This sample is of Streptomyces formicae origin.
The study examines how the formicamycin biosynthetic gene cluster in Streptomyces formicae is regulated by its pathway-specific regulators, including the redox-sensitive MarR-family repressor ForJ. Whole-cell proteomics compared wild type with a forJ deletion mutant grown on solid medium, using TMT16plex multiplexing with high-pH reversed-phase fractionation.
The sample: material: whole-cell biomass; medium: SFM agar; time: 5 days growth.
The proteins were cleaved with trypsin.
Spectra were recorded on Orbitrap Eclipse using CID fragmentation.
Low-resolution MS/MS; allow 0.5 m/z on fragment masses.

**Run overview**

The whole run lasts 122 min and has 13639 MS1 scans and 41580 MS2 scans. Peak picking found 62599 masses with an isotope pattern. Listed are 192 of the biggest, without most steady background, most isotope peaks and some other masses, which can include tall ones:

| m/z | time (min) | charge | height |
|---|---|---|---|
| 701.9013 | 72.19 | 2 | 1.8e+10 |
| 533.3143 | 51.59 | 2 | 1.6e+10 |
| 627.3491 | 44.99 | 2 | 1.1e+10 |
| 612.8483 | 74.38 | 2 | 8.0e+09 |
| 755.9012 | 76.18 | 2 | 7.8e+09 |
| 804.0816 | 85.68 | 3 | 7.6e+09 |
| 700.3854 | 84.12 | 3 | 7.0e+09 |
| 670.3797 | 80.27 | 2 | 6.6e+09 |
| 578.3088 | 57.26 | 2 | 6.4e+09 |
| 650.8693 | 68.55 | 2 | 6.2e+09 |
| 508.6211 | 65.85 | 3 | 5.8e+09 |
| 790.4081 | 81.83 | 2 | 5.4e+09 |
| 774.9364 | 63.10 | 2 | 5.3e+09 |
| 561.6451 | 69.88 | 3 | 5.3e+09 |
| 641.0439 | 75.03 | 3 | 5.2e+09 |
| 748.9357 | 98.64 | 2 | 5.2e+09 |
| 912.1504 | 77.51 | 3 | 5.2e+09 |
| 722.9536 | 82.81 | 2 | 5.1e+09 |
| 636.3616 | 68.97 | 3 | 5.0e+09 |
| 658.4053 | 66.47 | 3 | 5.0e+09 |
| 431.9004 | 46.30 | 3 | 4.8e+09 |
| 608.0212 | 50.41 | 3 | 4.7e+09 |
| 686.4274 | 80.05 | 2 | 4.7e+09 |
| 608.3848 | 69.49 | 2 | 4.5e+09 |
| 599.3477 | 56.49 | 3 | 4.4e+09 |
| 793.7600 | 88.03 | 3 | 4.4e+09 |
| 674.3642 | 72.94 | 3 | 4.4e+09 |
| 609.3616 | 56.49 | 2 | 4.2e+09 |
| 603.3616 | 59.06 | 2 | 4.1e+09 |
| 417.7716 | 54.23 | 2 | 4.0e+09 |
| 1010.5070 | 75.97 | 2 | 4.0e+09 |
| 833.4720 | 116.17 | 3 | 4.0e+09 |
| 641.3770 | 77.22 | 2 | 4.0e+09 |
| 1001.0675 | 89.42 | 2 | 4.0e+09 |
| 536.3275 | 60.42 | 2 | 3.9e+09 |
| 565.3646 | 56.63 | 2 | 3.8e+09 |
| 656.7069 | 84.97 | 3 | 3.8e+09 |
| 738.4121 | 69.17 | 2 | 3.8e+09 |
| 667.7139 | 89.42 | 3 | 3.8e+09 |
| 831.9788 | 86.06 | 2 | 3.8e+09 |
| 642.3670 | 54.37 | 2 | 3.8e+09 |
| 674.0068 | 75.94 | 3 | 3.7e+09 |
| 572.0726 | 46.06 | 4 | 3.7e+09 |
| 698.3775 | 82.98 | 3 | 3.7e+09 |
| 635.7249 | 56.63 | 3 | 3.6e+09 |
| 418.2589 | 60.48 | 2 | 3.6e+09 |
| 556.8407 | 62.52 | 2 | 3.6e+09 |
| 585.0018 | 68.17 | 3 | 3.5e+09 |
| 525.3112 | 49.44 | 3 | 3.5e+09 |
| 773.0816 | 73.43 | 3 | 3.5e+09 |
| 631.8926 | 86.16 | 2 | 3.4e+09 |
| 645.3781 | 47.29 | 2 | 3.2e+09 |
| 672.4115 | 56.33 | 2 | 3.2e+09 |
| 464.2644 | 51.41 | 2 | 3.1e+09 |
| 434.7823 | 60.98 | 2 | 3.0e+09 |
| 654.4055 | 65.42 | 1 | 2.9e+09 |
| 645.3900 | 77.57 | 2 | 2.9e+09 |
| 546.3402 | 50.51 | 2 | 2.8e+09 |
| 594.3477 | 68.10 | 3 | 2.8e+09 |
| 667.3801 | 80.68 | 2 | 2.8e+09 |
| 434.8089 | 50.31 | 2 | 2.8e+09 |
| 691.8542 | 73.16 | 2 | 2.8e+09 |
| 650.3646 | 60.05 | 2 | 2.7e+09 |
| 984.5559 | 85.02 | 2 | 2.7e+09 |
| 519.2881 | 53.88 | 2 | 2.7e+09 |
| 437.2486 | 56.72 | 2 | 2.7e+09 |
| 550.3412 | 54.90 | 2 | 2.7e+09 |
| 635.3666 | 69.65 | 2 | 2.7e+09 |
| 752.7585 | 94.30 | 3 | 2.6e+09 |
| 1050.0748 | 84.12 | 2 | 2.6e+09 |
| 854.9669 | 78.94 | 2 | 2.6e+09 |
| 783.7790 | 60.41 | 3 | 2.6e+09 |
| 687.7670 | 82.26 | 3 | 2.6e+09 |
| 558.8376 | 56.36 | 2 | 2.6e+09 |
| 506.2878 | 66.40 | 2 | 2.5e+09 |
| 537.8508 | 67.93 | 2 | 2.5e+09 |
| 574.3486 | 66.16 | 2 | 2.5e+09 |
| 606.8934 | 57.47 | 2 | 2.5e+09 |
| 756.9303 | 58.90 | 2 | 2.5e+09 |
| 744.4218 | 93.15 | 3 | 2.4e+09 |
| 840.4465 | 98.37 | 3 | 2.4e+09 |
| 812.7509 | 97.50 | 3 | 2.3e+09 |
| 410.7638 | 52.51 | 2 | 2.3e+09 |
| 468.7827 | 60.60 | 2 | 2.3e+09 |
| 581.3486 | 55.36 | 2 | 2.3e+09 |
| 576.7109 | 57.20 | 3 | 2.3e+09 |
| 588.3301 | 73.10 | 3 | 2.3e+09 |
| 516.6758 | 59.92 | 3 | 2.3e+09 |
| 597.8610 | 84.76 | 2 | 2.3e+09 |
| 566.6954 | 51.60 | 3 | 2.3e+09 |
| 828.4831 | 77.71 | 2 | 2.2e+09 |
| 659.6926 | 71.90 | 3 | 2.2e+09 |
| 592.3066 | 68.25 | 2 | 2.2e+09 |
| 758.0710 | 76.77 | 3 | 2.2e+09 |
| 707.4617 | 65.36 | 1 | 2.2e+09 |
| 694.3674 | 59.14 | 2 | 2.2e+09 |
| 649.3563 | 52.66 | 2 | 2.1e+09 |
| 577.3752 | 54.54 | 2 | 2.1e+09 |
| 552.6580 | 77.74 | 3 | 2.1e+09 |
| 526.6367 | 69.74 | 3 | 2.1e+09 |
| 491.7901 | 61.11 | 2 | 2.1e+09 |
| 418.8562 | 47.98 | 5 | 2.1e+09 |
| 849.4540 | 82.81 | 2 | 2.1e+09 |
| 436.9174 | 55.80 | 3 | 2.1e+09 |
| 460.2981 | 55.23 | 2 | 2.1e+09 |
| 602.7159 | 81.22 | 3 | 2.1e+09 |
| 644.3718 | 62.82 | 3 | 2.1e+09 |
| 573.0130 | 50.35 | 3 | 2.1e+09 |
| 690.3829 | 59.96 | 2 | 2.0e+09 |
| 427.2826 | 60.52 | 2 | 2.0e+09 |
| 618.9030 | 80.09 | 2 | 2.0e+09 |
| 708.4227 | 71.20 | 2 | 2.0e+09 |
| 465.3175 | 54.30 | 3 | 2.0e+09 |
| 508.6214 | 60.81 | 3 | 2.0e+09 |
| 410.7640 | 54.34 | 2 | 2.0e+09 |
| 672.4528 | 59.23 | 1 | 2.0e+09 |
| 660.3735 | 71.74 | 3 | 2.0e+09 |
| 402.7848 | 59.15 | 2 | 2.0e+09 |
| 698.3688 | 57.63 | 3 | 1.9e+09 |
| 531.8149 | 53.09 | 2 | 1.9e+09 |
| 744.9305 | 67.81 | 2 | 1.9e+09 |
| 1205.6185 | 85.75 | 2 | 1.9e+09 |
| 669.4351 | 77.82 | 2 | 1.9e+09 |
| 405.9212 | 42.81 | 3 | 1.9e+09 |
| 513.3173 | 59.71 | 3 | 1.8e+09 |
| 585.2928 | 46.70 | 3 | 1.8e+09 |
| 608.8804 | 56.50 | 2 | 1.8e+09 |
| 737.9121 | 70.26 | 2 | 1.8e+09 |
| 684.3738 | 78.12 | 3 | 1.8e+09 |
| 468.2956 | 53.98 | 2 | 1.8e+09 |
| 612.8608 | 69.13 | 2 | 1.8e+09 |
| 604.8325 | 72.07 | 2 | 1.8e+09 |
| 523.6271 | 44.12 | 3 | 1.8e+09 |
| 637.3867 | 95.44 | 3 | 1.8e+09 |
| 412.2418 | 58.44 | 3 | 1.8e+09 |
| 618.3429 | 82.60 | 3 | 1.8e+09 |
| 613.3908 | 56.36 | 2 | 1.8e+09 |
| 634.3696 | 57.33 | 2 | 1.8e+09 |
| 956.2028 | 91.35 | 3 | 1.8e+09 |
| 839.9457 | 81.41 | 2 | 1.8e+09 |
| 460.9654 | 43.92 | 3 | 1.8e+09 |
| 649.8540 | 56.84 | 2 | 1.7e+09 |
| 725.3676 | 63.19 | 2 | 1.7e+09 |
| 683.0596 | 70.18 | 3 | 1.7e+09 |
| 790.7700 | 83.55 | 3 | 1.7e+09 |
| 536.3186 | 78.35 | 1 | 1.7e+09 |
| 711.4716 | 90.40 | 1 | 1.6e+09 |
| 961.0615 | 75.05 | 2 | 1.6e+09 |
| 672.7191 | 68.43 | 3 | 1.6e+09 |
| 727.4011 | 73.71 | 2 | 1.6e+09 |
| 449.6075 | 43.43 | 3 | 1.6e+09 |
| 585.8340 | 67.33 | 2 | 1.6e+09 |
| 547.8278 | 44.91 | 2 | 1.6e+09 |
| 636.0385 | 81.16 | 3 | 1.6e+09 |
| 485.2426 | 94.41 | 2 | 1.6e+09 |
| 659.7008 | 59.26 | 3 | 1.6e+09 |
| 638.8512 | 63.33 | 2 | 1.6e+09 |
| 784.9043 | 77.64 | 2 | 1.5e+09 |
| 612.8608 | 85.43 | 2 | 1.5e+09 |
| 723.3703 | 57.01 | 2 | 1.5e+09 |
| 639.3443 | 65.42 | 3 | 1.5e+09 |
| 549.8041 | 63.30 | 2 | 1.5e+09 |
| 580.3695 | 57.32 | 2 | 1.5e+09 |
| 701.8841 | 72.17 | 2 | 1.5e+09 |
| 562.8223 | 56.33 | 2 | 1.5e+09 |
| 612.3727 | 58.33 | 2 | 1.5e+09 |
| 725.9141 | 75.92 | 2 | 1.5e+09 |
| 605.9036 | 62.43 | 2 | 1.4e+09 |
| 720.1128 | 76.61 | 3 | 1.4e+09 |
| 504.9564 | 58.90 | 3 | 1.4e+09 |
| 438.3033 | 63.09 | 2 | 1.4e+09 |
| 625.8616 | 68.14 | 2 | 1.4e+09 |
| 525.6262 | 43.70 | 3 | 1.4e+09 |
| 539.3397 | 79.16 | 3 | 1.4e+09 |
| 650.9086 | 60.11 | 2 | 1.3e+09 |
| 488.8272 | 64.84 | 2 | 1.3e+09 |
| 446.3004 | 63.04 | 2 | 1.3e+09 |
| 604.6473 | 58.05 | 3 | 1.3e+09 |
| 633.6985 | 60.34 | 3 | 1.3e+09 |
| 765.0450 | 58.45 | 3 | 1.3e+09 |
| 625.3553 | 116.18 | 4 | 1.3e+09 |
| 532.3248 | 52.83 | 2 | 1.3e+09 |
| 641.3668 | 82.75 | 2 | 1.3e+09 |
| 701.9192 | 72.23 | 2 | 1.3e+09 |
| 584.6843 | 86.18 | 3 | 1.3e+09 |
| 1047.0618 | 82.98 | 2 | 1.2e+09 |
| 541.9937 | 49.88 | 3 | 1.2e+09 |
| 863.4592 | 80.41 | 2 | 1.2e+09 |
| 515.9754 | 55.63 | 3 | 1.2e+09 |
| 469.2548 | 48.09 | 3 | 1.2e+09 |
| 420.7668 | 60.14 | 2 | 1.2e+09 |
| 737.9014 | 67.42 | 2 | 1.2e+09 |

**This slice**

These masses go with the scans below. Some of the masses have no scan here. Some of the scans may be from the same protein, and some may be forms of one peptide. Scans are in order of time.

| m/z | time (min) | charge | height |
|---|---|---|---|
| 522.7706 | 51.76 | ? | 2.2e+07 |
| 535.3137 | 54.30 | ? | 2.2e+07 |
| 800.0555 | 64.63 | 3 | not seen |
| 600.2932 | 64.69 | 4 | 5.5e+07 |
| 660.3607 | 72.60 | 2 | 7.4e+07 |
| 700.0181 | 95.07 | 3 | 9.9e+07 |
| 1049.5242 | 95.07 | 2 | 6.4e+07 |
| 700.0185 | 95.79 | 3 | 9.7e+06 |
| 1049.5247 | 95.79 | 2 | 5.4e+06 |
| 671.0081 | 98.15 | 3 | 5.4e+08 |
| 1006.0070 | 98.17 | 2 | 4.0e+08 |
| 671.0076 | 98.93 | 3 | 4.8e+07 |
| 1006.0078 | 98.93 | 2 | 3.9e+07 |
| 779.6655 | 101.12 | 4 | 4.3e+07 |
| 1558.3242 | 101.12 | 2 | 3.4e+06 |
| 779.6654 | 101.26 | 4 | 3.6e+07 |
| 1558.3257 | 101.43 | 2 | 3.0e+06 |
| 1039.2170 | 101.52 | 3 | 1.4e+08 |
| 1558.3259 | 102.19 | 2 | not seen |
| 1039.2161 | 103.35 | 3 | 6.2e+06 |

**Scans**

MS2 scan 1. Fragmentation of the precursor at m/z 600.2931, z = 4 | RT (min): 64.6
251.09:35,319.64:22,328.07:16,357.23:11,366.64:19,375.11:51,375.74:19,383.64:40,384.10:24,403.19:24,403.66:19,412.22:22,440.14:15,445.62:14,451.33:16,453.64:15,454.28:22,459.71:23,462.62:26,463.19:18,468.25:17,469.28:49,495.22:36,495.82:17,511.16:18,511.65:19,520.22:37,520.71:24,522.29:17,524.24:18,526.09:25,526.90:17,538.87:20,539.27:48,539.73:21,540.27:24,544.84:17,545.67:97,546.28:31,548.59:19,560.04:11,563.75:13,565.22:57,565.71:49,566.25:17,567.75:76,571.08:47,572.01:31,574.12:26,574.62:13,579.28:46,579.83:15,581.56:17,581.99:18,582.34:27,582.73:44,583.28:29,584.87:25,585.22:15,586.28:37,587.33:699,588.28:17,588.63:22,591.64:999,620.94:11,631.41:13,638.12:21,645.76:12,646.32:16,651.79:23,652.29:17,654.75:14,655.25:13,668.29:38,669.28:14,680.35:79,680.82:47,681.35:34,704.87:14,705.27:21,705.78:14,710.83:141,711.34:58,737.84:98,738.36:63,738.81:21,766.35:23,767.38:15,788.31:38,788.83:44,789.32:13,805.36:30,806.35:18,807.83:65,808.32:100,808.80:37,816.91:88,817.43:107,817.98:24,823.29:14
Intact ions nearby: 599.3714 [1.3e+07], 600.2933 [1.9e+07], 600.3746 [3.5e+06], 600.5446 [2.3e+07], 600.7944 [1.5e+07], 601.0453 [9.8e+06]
Labelled peaks: 668.29 (y5) | 737.84 (y13^2) | 816.91 (y15^2 +GT) | 251.09 (b2 +LH) | 766.35 (b7) | 710.83 (y20-18^3) | 808.32 (y15-18^2 or y15-17^2) | 669.28 (y5 M+1)
Best candidate: LHGSENQGTDGLVTAIHGSYWR
Match confidence: confident, 99%
Source protein: Uncharacterized protein (KY5_6405c, A0A291QIZ3)

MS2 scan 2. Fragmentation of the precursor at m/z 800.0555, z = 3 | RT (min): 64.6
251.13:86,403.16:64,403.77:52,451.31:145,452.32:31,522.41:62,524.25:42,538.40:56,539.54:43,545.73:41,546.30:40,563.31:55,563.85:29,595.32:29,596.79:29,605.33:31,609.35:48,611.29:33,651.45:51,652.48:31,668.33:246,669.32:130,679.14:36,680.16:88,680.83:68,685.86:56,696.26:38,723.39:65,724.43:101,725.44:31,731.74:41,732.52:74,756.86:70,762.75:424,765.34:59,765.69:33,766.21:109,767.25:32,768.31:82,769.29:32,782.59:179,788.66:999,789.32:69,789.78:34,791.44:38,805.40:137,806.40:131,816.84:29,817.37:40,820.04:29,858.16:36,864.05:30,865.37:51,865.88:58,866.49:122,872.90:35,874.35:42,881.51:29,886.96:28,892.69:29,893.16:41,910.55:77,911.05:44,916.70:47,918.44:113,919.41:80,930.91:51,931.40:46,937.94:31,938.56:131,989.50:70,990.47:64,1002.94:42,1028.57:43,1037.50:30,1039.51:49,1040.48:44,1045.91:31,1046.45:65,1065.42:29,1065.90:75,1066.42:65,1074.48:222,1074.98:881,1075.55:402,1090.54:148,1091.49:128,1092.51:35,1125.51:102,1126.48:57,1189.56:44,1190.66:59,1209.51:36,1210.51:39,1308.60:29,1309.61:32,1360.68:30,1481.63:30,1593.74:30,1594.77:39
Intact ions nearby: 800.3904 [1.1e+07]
Same neutral mass as scan 1, in a different charge state and at about the same time. Recurring here: scan 1's b2, b7 and y5.
Labelled peaks: 611.29 (y4) | 668.33 (y5 +G) | 805.40 (y6 +H) | 918.44 (y7 +I) | 989.50 (y8 +A) | 1090.54 (y9 +T) | 1189.56 (y10 +V) | 595.32 (y10^2) | 788.66 (y14^2) | 1074.98 (y20^2) | 762.75 (y21^3 +H) | 251.13 (b2 +LH) | 766.21 (b7) | 1039.51 (b10 +GTD) | 1209.51 (b12 +GL) | 605.33 (b12^2) | 1308.60 (b13 +V) | 1593.74 (b16 +TAI) | 865.88 (b17^2 +H) | 680.16 (b20^3 or y12^2) | 669.32 (y5 M+1) | 767.25 (b7 M+1) | 919.41 (y7 M+1) | 1091.49 (y9 M+1)
Best candidate: LHGSENQGTDGLVTAIHGSYWR
Match confidence: confident, 99%
Source protein: Uncharacterized protein (KY5_6405c, A0A291QIZ3)

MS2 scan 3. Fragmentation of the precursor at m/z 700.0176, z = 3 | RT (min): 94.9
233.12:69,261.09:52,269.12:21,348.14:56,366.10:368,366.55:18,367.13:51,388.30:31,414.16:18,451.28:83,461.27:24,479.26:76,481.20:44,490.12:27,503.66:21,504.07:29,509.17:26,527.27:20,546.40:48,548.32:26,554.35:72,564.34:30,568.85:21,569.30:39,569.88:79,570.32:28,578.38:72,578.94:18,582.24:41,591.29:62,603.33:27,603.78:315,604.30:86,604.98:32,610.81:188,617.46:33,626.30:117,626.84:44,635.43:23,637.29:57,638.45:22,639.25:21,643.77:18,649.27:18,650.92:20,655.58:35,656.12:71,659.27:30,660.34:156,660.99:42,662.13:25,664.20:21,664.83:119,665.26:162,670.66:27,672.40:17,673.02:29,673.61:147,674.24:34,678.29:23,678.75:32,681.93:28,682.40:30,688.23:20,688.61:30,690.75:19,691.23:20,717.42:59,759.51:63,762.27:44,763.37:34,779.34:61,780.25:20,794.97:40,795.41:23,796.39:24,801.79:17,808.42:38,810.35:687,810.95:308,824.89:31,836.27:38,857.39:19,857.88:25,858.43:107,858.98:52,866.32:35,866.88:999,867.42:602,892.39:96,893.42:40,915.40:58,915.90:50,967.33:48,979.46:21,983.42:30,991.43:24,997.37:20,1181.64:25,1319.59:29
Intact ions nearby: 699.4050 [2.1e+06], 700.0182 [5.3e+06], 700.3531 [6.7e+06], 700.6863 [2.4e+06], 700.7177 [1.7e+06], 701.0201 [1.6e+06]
Labelled peaks: 269.12 (y2 +YS) | 366.10 (y3 +P) | 479.26 (y4 +L) | 665.26 (y5 +W) | 779.34 (y6 +N) | 892.39 (y7 +L) | 991.43 (y8 +V) | 564.34 (b3 +(+304.21)-DGS) | 979.46 (b7) | 603.78 (b9^2 +QV) | 1319.59 (b10 +L) | 660.34 (b10^2) | 810.35 (b12^2 +NW) | 866.88 (b13^2 +L) | 915.40 (b14^2 +P) | 348.14 (y3-18) | 762.27 (y6-17) | 858.43 (b13-18^2 or b13-17^2) | 780.25 (y6 M+1) | 893.42 (y7 M+1)
Best candidate: (+304.21)-DGSQASEQVLNWLPYS
Match confidence: fairly confident, 90%
Source protein: Uncharacterized protein (KY5_6405c, A0A291QIZ3)

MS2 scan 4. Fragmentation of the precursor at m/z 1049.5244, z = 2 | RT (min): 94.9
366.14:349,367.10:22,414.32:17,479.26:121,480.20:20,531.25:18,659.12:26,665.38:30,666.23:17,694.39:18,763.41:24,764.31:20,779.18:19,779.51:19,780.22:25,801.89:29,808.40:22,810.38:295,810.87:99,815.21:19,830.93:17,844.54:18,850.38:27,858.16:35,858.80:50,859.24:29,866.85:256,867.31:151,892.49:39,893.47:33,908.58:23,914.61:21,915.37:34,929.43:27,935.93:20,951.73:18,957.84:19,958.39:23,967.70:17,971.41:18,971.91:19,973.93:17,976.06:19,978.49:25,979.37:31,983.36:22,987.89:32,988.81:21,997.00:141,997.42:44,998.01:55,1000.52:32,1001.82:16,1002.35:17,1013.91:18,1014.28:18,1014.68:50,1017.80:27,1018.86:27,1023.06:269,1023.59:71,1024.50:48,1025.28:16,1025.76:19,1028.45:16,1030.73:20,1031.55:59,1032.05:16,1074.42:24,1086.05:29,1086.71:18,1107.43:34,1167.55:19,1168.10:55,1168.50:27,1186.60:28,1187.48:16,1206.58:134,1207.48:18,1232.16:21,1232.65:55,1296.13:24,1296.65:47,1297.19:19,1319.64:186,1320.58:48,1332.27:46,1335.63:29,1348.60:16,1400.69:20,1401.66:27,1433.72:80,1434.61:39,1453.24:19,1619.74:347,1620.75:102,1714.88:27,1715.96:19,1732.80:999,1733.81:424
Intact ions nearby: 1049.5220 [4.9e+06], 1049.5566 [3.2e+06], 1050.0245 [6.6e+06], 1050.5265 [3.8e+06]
The same neutral mass as scan 3, in a different charge state and at about the same time. Shared peaks include that scan's b7, b10, y3, y4, y5 and y7.
Labelled peaks: 366.14 (y3 +PYS) | 479.26 (y4 +L) | 665.38 (y5 +W) | 892.49 (y7 +LN) | 1335.63 (y11) | 763.41 (b5) | 850.38 (b6 +S) | 979.37 (b7 +E) | 1107.43 (b8 +Q) | 1206.58 (b9 +V) | 1319.64 (b10 +L) | 1433.72 (b11 +N) | 1619.74 (b12 +W) | 1732.80 (b13 +L) | 1714.88 (b13-18) | 367.10 (y3 M+1) | 480.20 (y4 M+1) | 666.23 (y5 M+1) | 1207.48 (b9 M+1) | 1320.58 (b10 M+1) | 1434.61 (b11 M+1) | 1620.75 (b12 M+1) | 1715.96 (b13-18 M+1) | 1733.81 (b13 M+1)
Best candidate: (+304.21)-DGSQASEQVLNWLPYS
Match confidence: confident, 99%
Source protein: Uncharacterized protein (KY5_6405c, A0A291QIZ3)

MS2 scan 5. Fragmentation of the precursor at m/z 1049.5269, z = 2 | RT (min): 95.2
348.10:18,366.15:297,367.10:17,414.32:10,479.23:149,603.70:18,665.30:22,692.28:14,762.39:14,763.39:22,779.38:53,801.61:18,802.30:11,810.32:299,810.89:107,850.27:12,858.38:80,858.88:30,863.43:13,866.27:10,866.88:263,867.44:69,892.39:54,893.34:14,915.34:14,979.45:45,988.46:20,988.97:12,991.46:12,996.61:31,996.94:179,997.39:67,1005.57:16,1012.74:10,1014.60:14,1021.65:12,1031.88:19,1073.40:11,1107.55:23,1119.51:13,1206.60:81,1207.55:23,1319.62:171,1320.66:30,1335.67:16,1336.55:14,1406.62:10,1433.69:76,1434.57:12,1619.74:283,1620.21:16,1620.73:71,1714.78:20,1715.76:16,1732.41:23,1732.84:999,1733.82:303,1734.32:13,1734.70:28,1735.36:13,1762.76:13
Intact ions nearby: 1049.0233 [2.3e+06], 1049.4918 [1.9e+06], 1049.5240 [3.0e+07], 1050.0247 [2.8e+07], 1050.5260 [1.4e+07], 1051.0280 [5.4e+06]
Same precursor as scan 4 and at about the same time. Recurring here: that scan's b10, b11, b12, b13, y3, y4, y5 and y7.
Labelled peaks: 366.15 (y3 +PYS) | 479.23 (y4 +L) | 665.30 (y5 +W) | 779.38 (y6 +N) | 892.39 (y7 +L) | 763.39 (b5) | 979.45 (b7 +SE) | 1107.55 (b8 +Q) | 1206.60 (b9 +V) | 1319.62 (b10 +L) | 1433.69 (b11 +N) | 1619.74 (b12 +W) | 1732.84 (b13 +L) | 1714.78 (b13-18) | 367.10 (y3 M+1) | 893.34 (y7 M+1) | 1207.55 (b9 M+1) | 1320.66 (b10 M+1) | 1434.57 (b11 M+1) | 1733.82 (b13 M+1)
Best candidate: (+304.21)-DGSQASEQVLNWLPYS
Match confidence: confident, 99%
Source protein: Uncharacterized protein (KY5_6405c, A0A291QIZ3)

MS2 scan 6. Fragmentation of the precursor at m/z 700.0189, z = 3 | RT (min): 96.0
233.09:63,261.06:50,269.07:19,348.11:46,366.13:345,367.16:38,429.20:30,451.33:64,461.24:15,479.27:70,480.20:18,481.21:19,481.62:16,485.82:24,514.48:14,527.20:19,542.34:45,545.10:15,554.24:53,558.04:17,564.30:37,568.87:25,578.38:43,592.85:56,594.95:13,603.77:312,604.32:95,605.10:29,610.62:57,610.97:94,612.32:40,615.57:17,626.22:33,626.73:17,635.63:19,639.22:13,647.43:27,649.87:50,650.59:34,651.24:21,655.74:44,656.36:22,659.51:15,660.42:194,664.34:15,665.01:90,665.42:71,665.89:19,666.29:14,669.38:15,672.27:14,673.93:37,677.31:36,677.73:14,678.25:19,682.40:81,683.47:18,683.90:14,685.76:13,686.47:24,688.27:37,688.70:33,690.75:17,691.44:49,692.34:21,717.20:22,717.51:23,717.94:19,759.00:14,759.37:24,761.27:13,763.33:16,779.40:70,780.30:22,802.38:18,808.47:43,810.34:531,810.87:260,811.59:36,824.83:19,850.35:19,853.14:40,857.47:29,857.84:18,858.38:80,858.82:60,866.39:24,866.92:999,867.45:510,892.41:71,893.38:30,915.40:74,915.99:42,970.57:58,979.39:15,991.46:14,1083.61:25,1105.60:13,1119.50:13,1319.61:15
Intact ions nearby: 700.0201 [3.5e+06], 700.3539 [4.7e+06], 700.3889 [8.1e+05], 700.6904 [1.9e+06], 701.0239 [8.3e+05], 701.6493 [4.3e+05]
Same neutral mass as scan 4, in a different charge state. Recurring here: that scan's y3, y4, y5 and y7.
Labelled peaks: 366.13 (y3 +PYS) | 479.27 (y4 +L) | 665.42 (y5 +W) | 779.40 (y6 +N) | 892.41 (y7 +L) | 564.30 (b3 +(+304.21)-DGS) | 554.24 (b8^2) | 603.77 (b9^2 +V) | 660.42 (b10^2 +L) | 717.51 (b11^2 +N) | 810.34 (b12^2 +W) | 866.92 (b13^2 +L) | 348.11 (y3-18) | 367.16 (y3 M+1) | 480.20 (y4 M+1) | 780.30 (y6 M+1) | 893.38 (y7 M+1)
Best candidate: (+304.21)-DGSQASEQVLNWLPYS
Match confidence: fairly confident, 90%
Source protein: Uncharacterized protein (KY5_6405c, A0A291QIZ3)

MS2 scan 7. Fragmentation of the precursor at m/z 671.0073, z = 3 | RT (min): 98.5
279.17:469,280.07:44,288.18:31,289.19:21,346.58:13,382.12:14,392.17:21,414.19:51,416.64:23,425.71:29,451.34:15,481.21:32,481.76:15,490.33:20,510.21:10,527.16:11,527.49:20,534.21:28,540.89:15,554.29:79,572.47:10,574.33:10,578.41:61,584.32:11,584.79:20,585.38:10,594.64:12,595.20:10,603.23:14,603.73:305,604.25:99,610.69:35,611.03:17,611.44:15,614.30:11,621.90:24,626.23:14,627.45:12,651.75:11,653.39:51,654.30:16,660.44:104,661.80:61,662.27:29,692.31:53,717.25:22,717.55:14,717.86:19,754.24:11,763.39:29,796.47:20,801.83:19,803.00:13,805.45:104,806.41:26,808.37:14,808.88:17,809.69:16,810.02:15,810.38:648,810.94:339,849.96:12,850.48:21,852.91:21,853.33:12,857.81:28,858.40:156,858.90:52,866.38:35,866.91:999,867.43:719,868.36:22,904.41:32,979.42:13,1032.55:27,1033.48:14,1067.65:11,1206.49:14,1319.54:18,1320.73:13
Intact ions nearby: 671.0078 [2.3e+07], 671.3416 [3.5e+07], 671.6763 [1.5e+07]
Against scan 3, the neutral mass is about 87.03 Da lighter. Shared peaks include scan 3's b9^2, b10^2, b12^2 and b13^2. Moved by the same mass: scan 3's y3 to 279.17 (y2 here), y4 to 392.17 (y3 here), y5 to 578.41 (y4 here), y7 to 805.45 (y6 here), y8 to 904.41 (y7 here).
Labelled peaks: 279.17 (y2 +PY) | 392.17 (y3 +L) | 578.41 (y4 +W) | 805.45 (y6 +LN) | 904.41 (y7 +V) | 1032.55 (y8 +Q) | 763.39 (b5) | 850.48 (b6 +S) | 554.29 (b8^2 +EQ) | 603.73 (b9^2 +V) | 660.44 (b10^2 +L) | 810.38 (b12^2 +NW) | 866.91 (b13^2 +L) | 481.21 (b7-18^2) | 858.40 (b13-18^2 or b13-17^2) | 806.41 (y6 M+1) | 1033.48 (y8 M+1)
Best candidate: (+304.21)-DGSQASEQVLNWLPY
Match confidence: fairly confident, 90%
Source protein: Uncharacterized protein (KY5_6405c, A0A291QIZ3)

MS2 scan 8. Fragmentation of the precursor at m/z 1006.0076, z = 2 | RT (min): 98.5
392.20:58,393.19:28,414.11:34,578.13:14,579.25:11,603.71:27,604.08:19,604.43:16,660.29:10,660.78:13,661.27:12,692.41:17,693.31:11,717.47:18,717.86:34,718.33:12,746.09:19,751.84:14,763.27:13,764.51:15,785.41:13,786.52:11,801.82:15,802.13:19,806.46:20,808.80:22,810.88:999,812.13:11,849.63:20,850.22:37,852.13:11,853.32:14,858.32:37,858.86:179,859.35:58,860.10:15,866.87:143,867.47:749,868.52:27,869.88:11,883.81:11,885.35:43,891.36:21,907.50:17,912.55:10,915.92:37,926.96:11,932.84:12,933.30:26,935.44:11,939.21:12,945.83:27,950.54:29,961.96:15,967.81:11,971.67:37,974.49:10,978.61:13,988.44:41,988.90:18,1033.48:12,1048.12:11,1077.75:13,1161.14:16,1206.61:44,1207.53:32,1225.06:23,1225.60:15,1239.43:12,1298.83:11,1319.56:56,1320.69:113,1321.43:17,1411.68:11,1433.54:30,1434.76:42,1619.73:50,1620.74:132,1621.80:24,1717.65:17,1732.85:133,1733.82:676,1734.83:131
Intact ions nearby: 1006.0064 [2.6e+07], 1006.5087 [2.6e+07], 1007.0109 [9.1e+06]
Compared with scan 4, the neutral mass is about 87.03 Da lighter. Shared peaks include that scan's b6, b9, b11, b12 and b13.
Labelled peaks: 850.22 (b6) | 1206.61 (b9 +EQV) | 1433.54 (b11 +LN) | 1619.73 (b12 +W) | 1732.85 (b13 +L) | 1207.53 (b9 M+1)
Best candidate: (+304.21)-DGSQASEQVLNWLPY
Match confidence: fairly confident, 85%
Other candidates: none of these (doubtful, 15%)
Source protein: Uncharacterized protein (KY5_6405c, A0A291QIZ3)

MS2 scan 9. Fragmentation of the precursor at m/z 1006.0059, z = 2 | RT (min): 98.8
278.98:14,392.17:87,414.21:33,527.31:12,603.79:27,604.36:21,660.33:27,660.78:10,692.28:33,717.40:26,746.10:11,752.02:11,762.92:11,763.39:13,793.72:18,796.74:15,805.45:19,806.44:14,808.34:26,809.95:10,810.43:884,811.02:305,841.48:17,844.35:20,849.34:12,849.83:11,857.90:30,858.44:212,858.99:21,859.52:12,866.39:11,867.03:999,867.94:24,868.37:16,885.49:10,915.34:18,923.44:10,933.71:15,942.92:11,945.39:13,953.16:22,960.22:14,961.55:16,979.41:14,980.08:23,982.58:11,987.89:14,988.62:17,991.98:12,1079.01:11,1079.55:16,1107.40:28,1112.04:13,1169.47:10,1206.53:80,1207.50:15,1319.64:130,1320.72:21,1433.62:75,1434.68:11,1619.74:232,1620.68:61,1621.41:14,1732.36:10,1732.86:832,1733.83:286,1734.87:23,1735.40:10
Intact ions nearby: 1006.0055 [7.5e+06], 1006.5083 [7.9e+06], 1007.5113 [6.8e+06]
Same precursor as scan 8 and at about the same time. Shared peaks include scan 8's b9, b11, b12 and b13.
Labelled peaks: 979.41 (b7) | 1107.40 (b8 +Q) | 1206.53 (b9 +V) | 1433.62 (b11 +LN) | 1619.74 (b12 +W) | 1732.86 (b13 +L) | 392.17 (y3 or a1) | 1319.64 (y11 or b10) | 1207.50 (b9 M+1) | 1434.68 (b11 M+1) | 1620.68 (b12 M+1) | 1733.83 (b13 M+1)
Best candidate: (+304.21)-DGSQASEQVLNWLPY
Match confidence: confident, 98%
Source protein: Uncharacterized protein (KY5_6405c, A0A291QIZ3)

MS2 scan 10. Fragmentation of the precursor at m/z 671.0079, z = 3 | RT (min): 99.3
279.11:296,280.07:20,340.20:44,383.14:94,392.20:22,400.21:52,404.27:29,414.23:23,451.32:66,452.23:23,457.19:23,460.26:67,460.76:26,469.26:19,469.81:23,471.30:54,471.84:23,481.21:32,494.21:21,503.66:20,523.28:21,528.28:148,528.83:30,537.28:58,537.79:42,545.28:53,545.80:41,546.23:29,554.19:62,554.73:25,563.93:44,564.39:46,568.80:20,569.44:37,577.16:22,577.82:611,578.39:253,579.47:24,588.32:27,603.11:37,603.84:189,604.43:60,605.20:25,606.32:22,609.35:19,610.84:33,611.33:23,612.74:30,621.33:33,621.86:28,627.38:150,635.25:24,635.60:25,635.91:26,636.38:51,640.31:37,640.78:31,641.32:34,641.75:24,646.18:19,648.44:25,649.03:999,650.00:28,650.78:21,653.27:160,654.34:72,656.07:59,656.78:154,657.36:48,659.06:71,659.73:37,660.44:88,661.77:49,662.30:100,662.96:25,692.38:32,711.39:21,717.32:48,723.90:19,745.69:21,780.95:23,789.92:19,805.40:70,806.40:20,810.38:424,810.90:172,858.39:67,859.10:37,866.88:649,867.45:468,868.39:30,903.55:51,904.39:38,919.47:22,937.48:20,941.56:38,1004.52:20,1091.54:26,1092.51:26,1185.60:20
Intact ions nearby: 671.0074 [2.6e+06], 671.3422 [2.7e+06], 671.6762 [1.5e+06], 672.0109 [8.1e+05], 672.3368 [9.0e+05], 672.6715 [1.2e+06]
The same precursor as scan 7. The peaks in common include that scan's b9^2, b10^2, b12^2, b13^2, y2, y4 and y6.
Labelled peaks: 279.11 (y2 +PY) | 578.39 (y4 +WL) | 805.40 (y6 +LN) | 564.39 (b3 +(+304.21)-DGS) | 603.84 (b9^2) | 660.44 (b10^2 +L) | 810.38 (b12^2 +NW) | 866.88 (b13^2 +L) | 579.47 (y4 M+1) | 806.40 (y6 M+1)
Best candidate: (+304.21)-DGSQASEQVLNWLPY
Match confidence: fairly confident, 90%
Source protein: Uncharacterized protein (KY5_6405c, A0A291QIZ3)

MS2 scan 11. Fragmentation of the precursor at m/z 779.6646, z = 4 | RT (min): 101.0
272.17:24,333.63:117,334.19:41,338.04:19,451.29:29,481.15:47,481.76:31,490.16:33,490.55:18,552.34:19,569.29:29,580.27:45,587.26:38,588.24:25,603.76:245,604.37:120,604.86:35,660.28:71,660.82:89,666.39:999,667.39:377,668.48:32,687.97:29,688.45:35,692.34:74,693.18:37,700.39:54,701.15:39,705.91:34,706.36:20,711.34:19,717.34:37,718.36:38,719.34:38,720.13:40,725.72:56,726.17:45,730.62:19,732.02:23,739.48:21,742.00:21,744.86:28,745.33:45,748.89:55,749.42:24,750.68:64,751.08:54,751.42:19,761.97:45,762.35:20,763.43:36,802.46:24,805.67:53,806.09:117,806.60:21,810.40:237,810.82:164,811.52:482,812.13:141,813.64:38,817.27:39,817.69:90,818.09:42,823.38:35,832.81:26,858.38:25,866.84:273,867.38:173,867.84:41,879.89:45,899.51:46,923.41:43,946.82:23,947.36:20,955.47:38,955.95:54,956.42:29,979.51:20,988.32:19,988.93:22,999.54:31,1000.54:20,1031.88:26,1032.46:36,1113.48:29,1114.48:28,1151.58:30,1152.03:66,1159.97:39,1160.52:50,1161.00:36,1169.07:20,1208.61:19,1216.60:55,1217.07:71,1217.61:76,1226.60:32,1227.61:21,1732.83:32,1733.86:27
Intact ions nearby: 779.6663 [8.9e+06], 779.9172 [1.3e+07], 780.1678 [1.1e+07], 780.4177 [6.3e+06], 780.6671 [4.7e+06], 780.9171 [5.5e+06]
Compared with scan 5, this peptide measures about 1017.59 Da heavier. The peaks in common include scan 5's b5, b7 and b13.
Labelled peaks: 272.17 (y2 +PR) | 569.29 (y5 +PTV) | 666.39 (y6 +P) | 333.63 (y6^2) | 923.41 (y9 +GSI) | 748.89 (y14^2) | 763.43 (b5) | 979.51 (b7 +SE) | 603.76 (b9^2 +QV) | 660.82 (b10^2 +L) | 810.40 (b12^2 +NW) | 1732.83 (b13 +L) | 866.84 (b13^2) | 745.33 (b5-18) | 667.39 (y6 M+1) | 1733.86 (b13 M+1)
Best candidate: (+304.21)-DGSQASEQVLNWLPYSLGSIPPTVPR
Match confidence: fairly confident, 90%
Source protein: Uncharacterized protein (KY5_6405c, A0A291QIZ3)

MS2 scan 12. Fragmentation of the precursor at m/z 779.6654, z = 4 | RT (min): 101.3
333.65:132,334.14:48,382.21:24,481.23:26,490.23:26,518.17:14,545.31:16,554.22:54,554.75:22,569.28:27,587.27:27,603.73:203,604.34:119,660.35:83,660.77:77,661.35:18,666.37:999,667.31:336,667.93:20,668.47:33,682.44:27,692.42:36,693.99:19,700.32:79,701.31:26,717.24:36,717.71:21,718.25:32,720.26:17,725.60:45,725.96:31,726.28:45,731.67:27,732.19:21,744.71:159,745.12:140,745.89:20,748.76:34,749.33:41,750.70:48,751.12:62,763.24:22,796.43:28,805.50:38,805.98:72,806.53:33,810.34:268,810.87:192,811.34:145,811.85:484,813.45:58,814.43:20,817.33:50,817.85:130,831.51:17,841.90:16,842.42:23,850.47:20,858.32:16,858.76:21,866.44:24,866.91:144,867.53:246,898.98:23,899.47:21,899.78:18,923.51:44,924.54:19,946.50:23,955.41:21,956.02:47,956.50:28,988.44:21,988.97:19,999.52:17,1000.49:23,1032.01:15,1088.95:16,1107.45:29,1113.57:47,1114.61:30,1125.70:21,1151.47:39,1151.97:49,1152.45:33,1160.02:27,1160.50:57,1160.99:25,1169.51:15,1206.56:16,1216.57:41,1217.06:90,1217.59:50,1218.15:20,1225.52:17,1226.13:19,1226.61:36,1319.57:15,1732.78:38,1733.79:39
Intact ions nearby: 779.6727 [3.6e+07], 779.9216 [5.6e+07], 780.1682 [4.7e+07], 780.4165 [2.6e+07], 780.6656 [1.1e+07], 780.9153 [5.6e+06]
The same precursor as scan 11 and at about the same time. Recurring here: that scan's b10^2, b12^2, b13, b13^2, y5, y6, y6^2 and y9.
Labelled peaks: 569.28 (y5) | 666.37 (y6 +P) | 333.65 (y6^2) | 866.44 (y8 +SI) | 923.51 (y9 +G) | 898.98 (y16^2) | 1107.45 (b8) | 603.73 (b9^2 +V) | 660.35 (b10^2 +L) | 810.34 (b12^2 +NW) | 1732.78 (b13 +L) | 866.91 (b13^2) | 1217.06 (b20-18^2 or b20-17^2) | 667.31 (y6 M+1) | 924.54 (y9 M+1) | 1733.79 (b13 M+1)
Best candidate: (+304.21)-DGSQASEQVLNWLPYSLGSIPPTVPR
Match confidence: confident, 99%
Source protein: Uncharacterized protein (KY5_6405c, A0A291QIZ3)

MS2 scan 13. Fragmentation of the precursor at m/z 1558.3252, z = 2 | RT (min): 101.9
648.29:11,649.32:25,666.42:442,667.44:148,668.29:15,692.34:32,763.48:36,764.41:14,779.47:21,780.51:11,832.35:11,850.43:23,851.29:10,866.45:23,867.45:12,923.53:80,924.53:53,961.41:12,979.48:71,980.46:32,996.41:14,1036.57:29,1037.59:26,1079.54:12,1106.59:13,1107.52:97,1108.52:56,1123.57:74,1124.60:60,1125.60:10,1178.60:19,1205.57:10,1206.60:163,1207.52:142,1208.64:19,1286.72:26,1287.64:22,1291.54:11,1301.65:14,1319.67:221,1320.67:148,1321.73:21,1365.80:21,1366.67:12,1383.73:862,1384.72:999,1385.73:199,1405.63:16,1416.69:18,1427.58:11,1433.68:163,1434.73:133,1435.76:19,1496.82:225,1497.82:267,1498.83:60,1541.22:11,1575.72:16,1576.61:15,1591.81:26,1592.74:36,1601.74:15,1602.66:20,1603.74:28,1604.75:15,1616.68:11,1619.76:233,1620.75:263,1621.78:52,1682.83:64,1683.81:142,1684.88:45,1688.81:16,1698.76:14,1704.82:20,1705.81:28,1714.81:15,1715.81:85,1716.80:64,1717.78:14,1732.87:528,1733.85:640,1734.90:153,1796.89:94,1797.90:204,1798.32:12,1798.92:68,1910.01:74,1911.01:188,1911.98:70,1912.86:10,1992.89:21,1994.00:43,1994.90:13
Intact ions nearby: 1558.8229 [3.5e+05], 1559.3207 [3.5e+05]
Same neutral mass as scan 12, in a different charge state. Recurring here: scan 12's b8, b13, y6, y8 and y9.
Labelled peaks: 666.42 (y6) | 779.47 (y7 +I) | 866.45 (y8 +S) | 923.53 (y9 +G) | 1036.57 (y10 +L) | 1123.57 (y11 +S) | 1286.72 (y12 +Y) | 1383.73 (y13 +P) | 1496.82 (y14 +L) | 1682.83 (y15 +W) | 1796.89 (y16 +N) | 1910.01 (y17 +L) | 692.34 (b4) | 763.48 (b5 +A) | 850.43 (b6 +S) | 979.48 (b7 +E) | 1107.52 (b8 +Q) | 1206.60 (b9 +V) | 1319.67 (b10 +L) | 1433.68 (b11 +N) | 1619.76 (b12 +W) | 1732.87 (b13 +L) | 1992.89 (b15 +PY) | 649.32 (y6-17) | 1365.80 (y13-18) | 1602.66 (b12-17) | 1715.81 (b13-17) | 1591.81 (a12) | 1704.82 (a13) | 667.44 (y6 M+1) | 764.41 (b5 M+1) | 780.51 (y7 M+1) | 851.29 (b6 M+1) | 867.45 (y8 M+1) | 924.53 (y9 M+1) | 980.46 (b7 M+1) | 1108.52 (b8 M+1) | 1124.60 (y11 M+1) | 1207.52 (b9 M+1) | 1287.64 (y12 M+1) | 1320.67 (b10 M+1) | 1434.73 (b11 M+1) | 1620.75 (b12 M+1) | 1716.80 (b13-17 M+1) | 1733.85 (b13 M+1)
Best candidate: (+304.21)-DGSQASEQVLNWLPYSLGSIPPTVPR
Match confidence: confident, 99%
Source protein: Uncharacterized protein (KY5_6405c, A0A291QIZ3)

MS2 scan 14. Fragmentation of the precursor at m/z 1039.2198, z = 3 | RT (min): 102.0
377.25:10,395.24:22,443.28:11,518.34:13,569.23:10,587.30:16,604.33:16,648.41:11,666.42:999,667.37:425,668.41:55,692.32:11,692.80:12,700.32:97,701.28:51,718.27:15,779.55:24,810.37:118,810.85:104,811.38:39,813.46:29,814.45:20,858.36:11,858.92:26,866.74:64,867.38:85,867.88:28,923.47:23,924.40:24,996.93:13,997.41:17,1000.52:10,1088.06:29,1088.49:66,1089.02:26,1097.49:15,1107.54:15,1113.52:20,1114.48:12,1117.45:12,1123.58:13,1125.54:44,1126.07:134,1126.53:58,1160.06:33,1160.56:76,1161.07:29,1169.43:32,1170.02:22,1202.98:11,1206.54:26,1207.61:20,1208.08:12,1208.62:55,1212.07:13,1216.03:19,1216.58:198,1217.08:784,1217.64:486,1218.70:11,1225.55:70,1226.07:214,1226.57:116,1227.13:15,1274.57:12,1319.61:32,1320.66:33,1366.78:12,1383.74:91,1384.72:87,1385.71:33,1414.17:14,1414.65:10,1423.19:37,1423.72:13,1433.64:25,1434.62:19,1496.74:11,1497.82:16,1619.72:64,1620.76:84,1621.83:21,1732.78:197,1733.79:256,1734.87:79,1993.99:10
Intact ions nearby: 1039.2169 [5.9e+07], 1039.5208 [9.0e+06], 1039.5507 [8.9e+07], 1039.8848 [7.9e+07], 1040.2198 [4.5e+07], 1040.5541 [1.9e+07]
The same neutral mass as scan 13, in a different charge state and at about the same time. Recurring here: scan 13's b10, b11, b12, b13, y6, y7, y9 and y13.
Labelled peaks: 666.42 (y6) | 779.55 (y7 +I) | 923.47 (y9 +GS) | 1383.74 (y13) | 1320.66 (y24^2) | 1206.54 (b9) | 1319.61 (b10 +L) | 1433.64 (b11 +N) | 1619.72 (b12 +W) | 810.37 (b12^2) | 1732.78 (b13 +L) | 867.38 (b13^2) | 1126.07 (b18^2) | 1226.07 (b20^2 +SI) | 1088.06 (b17-18^2) | 1160.06 (b19-18^2) | 1217.08 (b20-18^2) | 667.37 (y6 M+1) | 1207.61 (b9 M+1) | 1384.72 (y13 M+1) | 1434.62 (b11 M+1) | 1733.79 (b13 M+1)
Best candidate: (+304.21)-DGSQASEQVLNWLPYSLGSIPPTVPR
Match confidence: confident, 99%
Source protein: Uncharacterized protein (KY5_6405c, A0A291QIZ3)

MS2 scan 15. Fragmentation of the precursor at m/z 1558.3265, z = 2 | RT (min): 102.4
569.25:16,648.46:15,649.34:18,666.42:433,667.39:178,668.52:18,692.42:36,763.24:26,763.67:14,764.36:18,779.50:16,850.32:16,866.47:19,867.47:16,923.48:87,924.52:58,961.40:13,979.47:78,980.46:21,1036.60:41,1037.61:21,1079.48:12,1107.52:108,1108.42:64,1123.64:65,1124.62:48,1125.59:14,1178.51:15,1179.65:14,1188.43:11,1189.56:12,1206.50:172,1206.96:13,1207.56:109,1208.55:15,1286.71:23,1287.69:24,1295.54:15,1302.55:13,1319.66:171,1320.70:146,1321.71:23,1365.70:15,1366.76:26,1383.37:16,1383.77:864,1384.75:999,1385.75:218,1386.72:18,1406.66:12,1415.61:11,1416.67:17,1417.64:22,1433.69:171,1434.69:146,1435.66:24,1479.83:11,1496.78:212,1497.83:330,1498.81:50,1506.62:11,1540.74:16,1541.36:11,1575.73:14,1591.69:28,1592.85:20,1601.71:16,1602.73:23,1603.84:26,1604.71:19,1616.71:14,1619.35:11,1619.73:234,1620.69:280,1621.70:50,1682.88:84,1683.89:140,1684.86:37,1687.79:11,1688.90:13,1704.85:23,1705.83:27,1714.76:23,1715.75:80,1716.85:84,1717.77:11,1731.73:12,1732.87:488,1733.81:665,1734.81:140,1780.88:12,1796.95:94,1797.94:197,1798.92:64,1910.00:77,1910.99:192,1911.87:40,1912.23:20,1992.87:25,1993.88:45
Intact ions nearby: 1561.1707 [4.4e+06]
Same neutral mass as scan 14, at another charge and at about the same time. Shared peaks include that scan's b10, b11, b12, b13, y6, y7, y9 and y13.
Labelled peaks: 666.42 (y6) | 779.50 (y7 +I) | 923.48 (y9 +GS) | 1036.60 (y10 +L) | 1123.64 (y11 +S) | 1286.71 (y12 +Y) | 1383.77 (y13 +P) | 1496.78 (y14 +L) | 1682.88 (y15 +W) | 1796.95 (y16 +N) | 1910.00 (y17 +L) | 763.24 (b5) | 979.47 (b7 +SE) | 1107.52 (b8 +Q) | 1206.50 (b9 +V) | 1319.66 (b10 +L) | 1433.69 (b11 +N) | 1619.73 (b12 +W) | 1732.87 (b13 +L) | 1992.87 (b15 +PY) | 1366.76 (y13-17) | 1602.73 (b12-17) | 1714.76 (b13-18) | 1715.75 (b13-17) | 1591.69 (a12) | 1704.85 (a13) | 667.39 (y6 M+1) | 924.52 (y9 M+1) | 980.46 (b7 M+1) | 1037.61 (y10 M+1) | 1108.42 (b8 M+1) | 1124.62 (y11 M+1) | 1320.70 (b10 M+1) | 1434.69 (b11 M+1) | 1603.84 (b12-17 M+1) | 1620.69 (b12 M+1) | 1716.85 (b13-17 M+1)
Best candidate: (+304.21)-DGSQASEQVLNWLPYSLGSIPPTVPR
Match confidence: confident, 99%
Source protein: Uncharacterized protein (KY5_6405c, A0A291QIZ3)

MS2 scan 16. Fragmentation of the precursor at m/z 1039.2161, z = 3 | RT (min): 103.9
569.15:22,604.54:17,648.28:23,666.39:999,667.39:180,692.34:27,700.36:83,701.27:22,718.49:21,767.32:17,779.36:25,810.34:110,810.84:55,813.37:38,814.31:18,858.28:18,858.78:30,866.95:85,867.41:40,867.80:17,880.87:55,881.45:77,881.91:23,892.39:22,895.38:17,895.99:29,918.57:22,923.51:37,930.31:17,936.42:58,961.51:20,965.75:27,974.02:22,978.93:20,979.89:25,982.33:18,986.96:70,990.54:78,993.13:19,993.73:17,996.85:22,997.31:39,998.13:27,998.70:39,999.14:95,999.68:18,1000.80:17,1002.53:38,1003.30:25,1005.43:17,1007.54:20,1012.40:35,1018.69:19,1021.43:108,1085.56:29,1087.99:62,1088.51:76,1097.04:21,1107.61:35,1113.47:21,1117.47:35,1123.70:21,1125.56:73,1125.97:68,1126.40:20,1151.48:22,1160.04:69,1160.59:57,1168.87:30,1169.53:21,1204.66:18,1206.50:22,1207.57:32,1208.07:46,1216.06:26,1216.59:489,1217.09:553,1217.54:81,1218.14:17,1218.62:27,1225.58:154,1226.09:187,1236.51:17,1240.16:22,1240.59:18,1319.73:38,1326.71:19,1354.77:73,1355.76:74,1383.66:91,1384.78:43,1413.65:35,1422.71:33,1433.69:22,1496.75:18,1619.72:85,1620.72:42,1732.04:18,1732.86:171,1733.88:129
Same neutral mass as scan 11, in a different charge state, but 3 min later. Recurring here: scan 11's b12^2, b13, b13^2, y6 and y9.
Labelled peaks: 666.39 (y6) | 779.36 (y7 +I) | 923.51 (y9 +GS) | 1123.70 (y11 +SL) | 1383.66 (y13 +PY) | 1107.61 (b8) | 1206.50 (b9 +V) | 1319.73 (b10 +L) | 1433.69 (b11 +N) | 1619.72 (b12 +W) | 810.34 (b12^2) | 1732.86 (b13 +L) | 866.95 (b13^2) | 1097.04 (b17^2) | 1226.09 (b20^2 +GSI) | 961.51 (b7-18) | 1217.09 (b20-18^2) | 667.39 (y6 M+1) | 1384.78 (y13 M+1) | 1620.72 (b12 M+1) | 1733.88 (b13 M+1)
Best candidate: (+304.21)-DGSQASEQVLNWLPYSLGSIPPTVPR
Match confidence: confident, 99%
Source protein: Uncharacterized protein (KY5_6405c, A0A291QIZ3)

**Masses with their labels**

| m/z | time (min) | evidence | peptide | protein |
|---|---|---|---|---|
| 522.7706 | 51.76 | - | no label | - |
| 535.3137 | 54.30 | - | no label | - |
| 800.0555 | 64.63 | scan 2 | LHGSENQGTDGLVTAIHGSYWR | Uncharacterized protein (A0A291QIZ3) |
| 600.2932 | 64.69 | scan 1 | LHGSENQGTDGLVTAIHGSYWR | Uncharacterized protein (A0A291QIZ3) |
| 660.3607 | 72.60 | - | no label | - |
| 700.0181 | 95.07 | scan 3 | (+304.21)-DGSQASEQVLNWLPYS | Uncharacterized protein (A0A291QIZ3) |
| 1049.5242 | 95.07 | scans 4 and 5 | (+304.21)-DGSQASEQVLNWLPYS | Uncharacterized protein (A0A291QIZ3) |
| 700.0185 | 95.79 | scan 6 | (+304.21)-DGSQASEQVLNWLPYS | Uncharacterized protein (A0A291QIZ3) |
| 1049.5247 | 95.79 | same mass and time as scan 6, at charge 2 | (+304.21)-DGSQASEQVLNWLPYS | Uncharacterized protein (A0A291QIZ3) |
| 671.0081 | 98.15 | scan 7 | (+304.21)-DGSQASEQVLNWLPY | Uncharacterized protein (A0A291QIZ3) |
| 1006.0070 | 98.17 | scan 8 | (+304.21)-DGSQASEQVLNWLPY | Uncharacterized protein (A0A291QIZ3) |
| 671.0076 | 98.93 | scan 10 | (+304.21)-DGSQASEQVLNWLPY | Uncharacterized protein (A0A291QIZ3) |
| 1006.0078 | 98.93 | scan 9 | (+304.21)-DGSQASEQVLNWLPY | Uncharacterized protein (A0A291QIZ3) |
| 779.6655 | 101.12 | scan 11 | (+304.21)-DGSQASEQVLNWLPYSLGSIPPTVPR | Uncharacterized protein (A0A291QIZ3) |
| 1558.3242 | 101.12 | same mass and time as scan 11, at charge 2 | (+304.21)-DGSQASEQVLNWLPYSLGSIPPTVPR | Uncharacterized protein (A0A291QIZ3) |
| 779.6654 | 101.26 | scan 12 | (+304.21)-DGSQASEQVLNWLPYSLGSIPPTVPR | Uncharacterized protein (A0A291QIZ3) |
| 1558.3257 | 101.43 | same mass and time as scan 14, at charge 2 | (+304.21)-DGSQASEQVLNWLPYSLGSIPPTVPR | Uncharacterized protein (A0A291QIZ3) |
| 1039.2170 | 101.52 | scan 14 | (+304.21)-DGSQASEQVLNWLPYSLGSIPPTVPR | Uncharacterized protein (A0A291QIZ3) |
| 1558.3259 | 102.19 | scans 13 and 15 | (+304.21)-DGSQASEQVLNWLPYSLGSIPPTVPR | Uncharacterized protein (A0A291QIZ3) |
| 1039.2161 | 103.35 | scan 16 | (+304.21)-DGSQASEQVLNWLPYSLGSIPPTVPR | Uncharacterized protein (A0A291QIZ3) |

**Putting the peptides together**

- Scans 1, 2, 3, 4, 5, 6, 7, 8, 9, 10, 11, 12, 13, 14, 15 and 16: 4 peptides of Uncharacterized protein (KY5_6405c, A0A291QIZ3). These scans cover residues 34-81 of its 269 residues.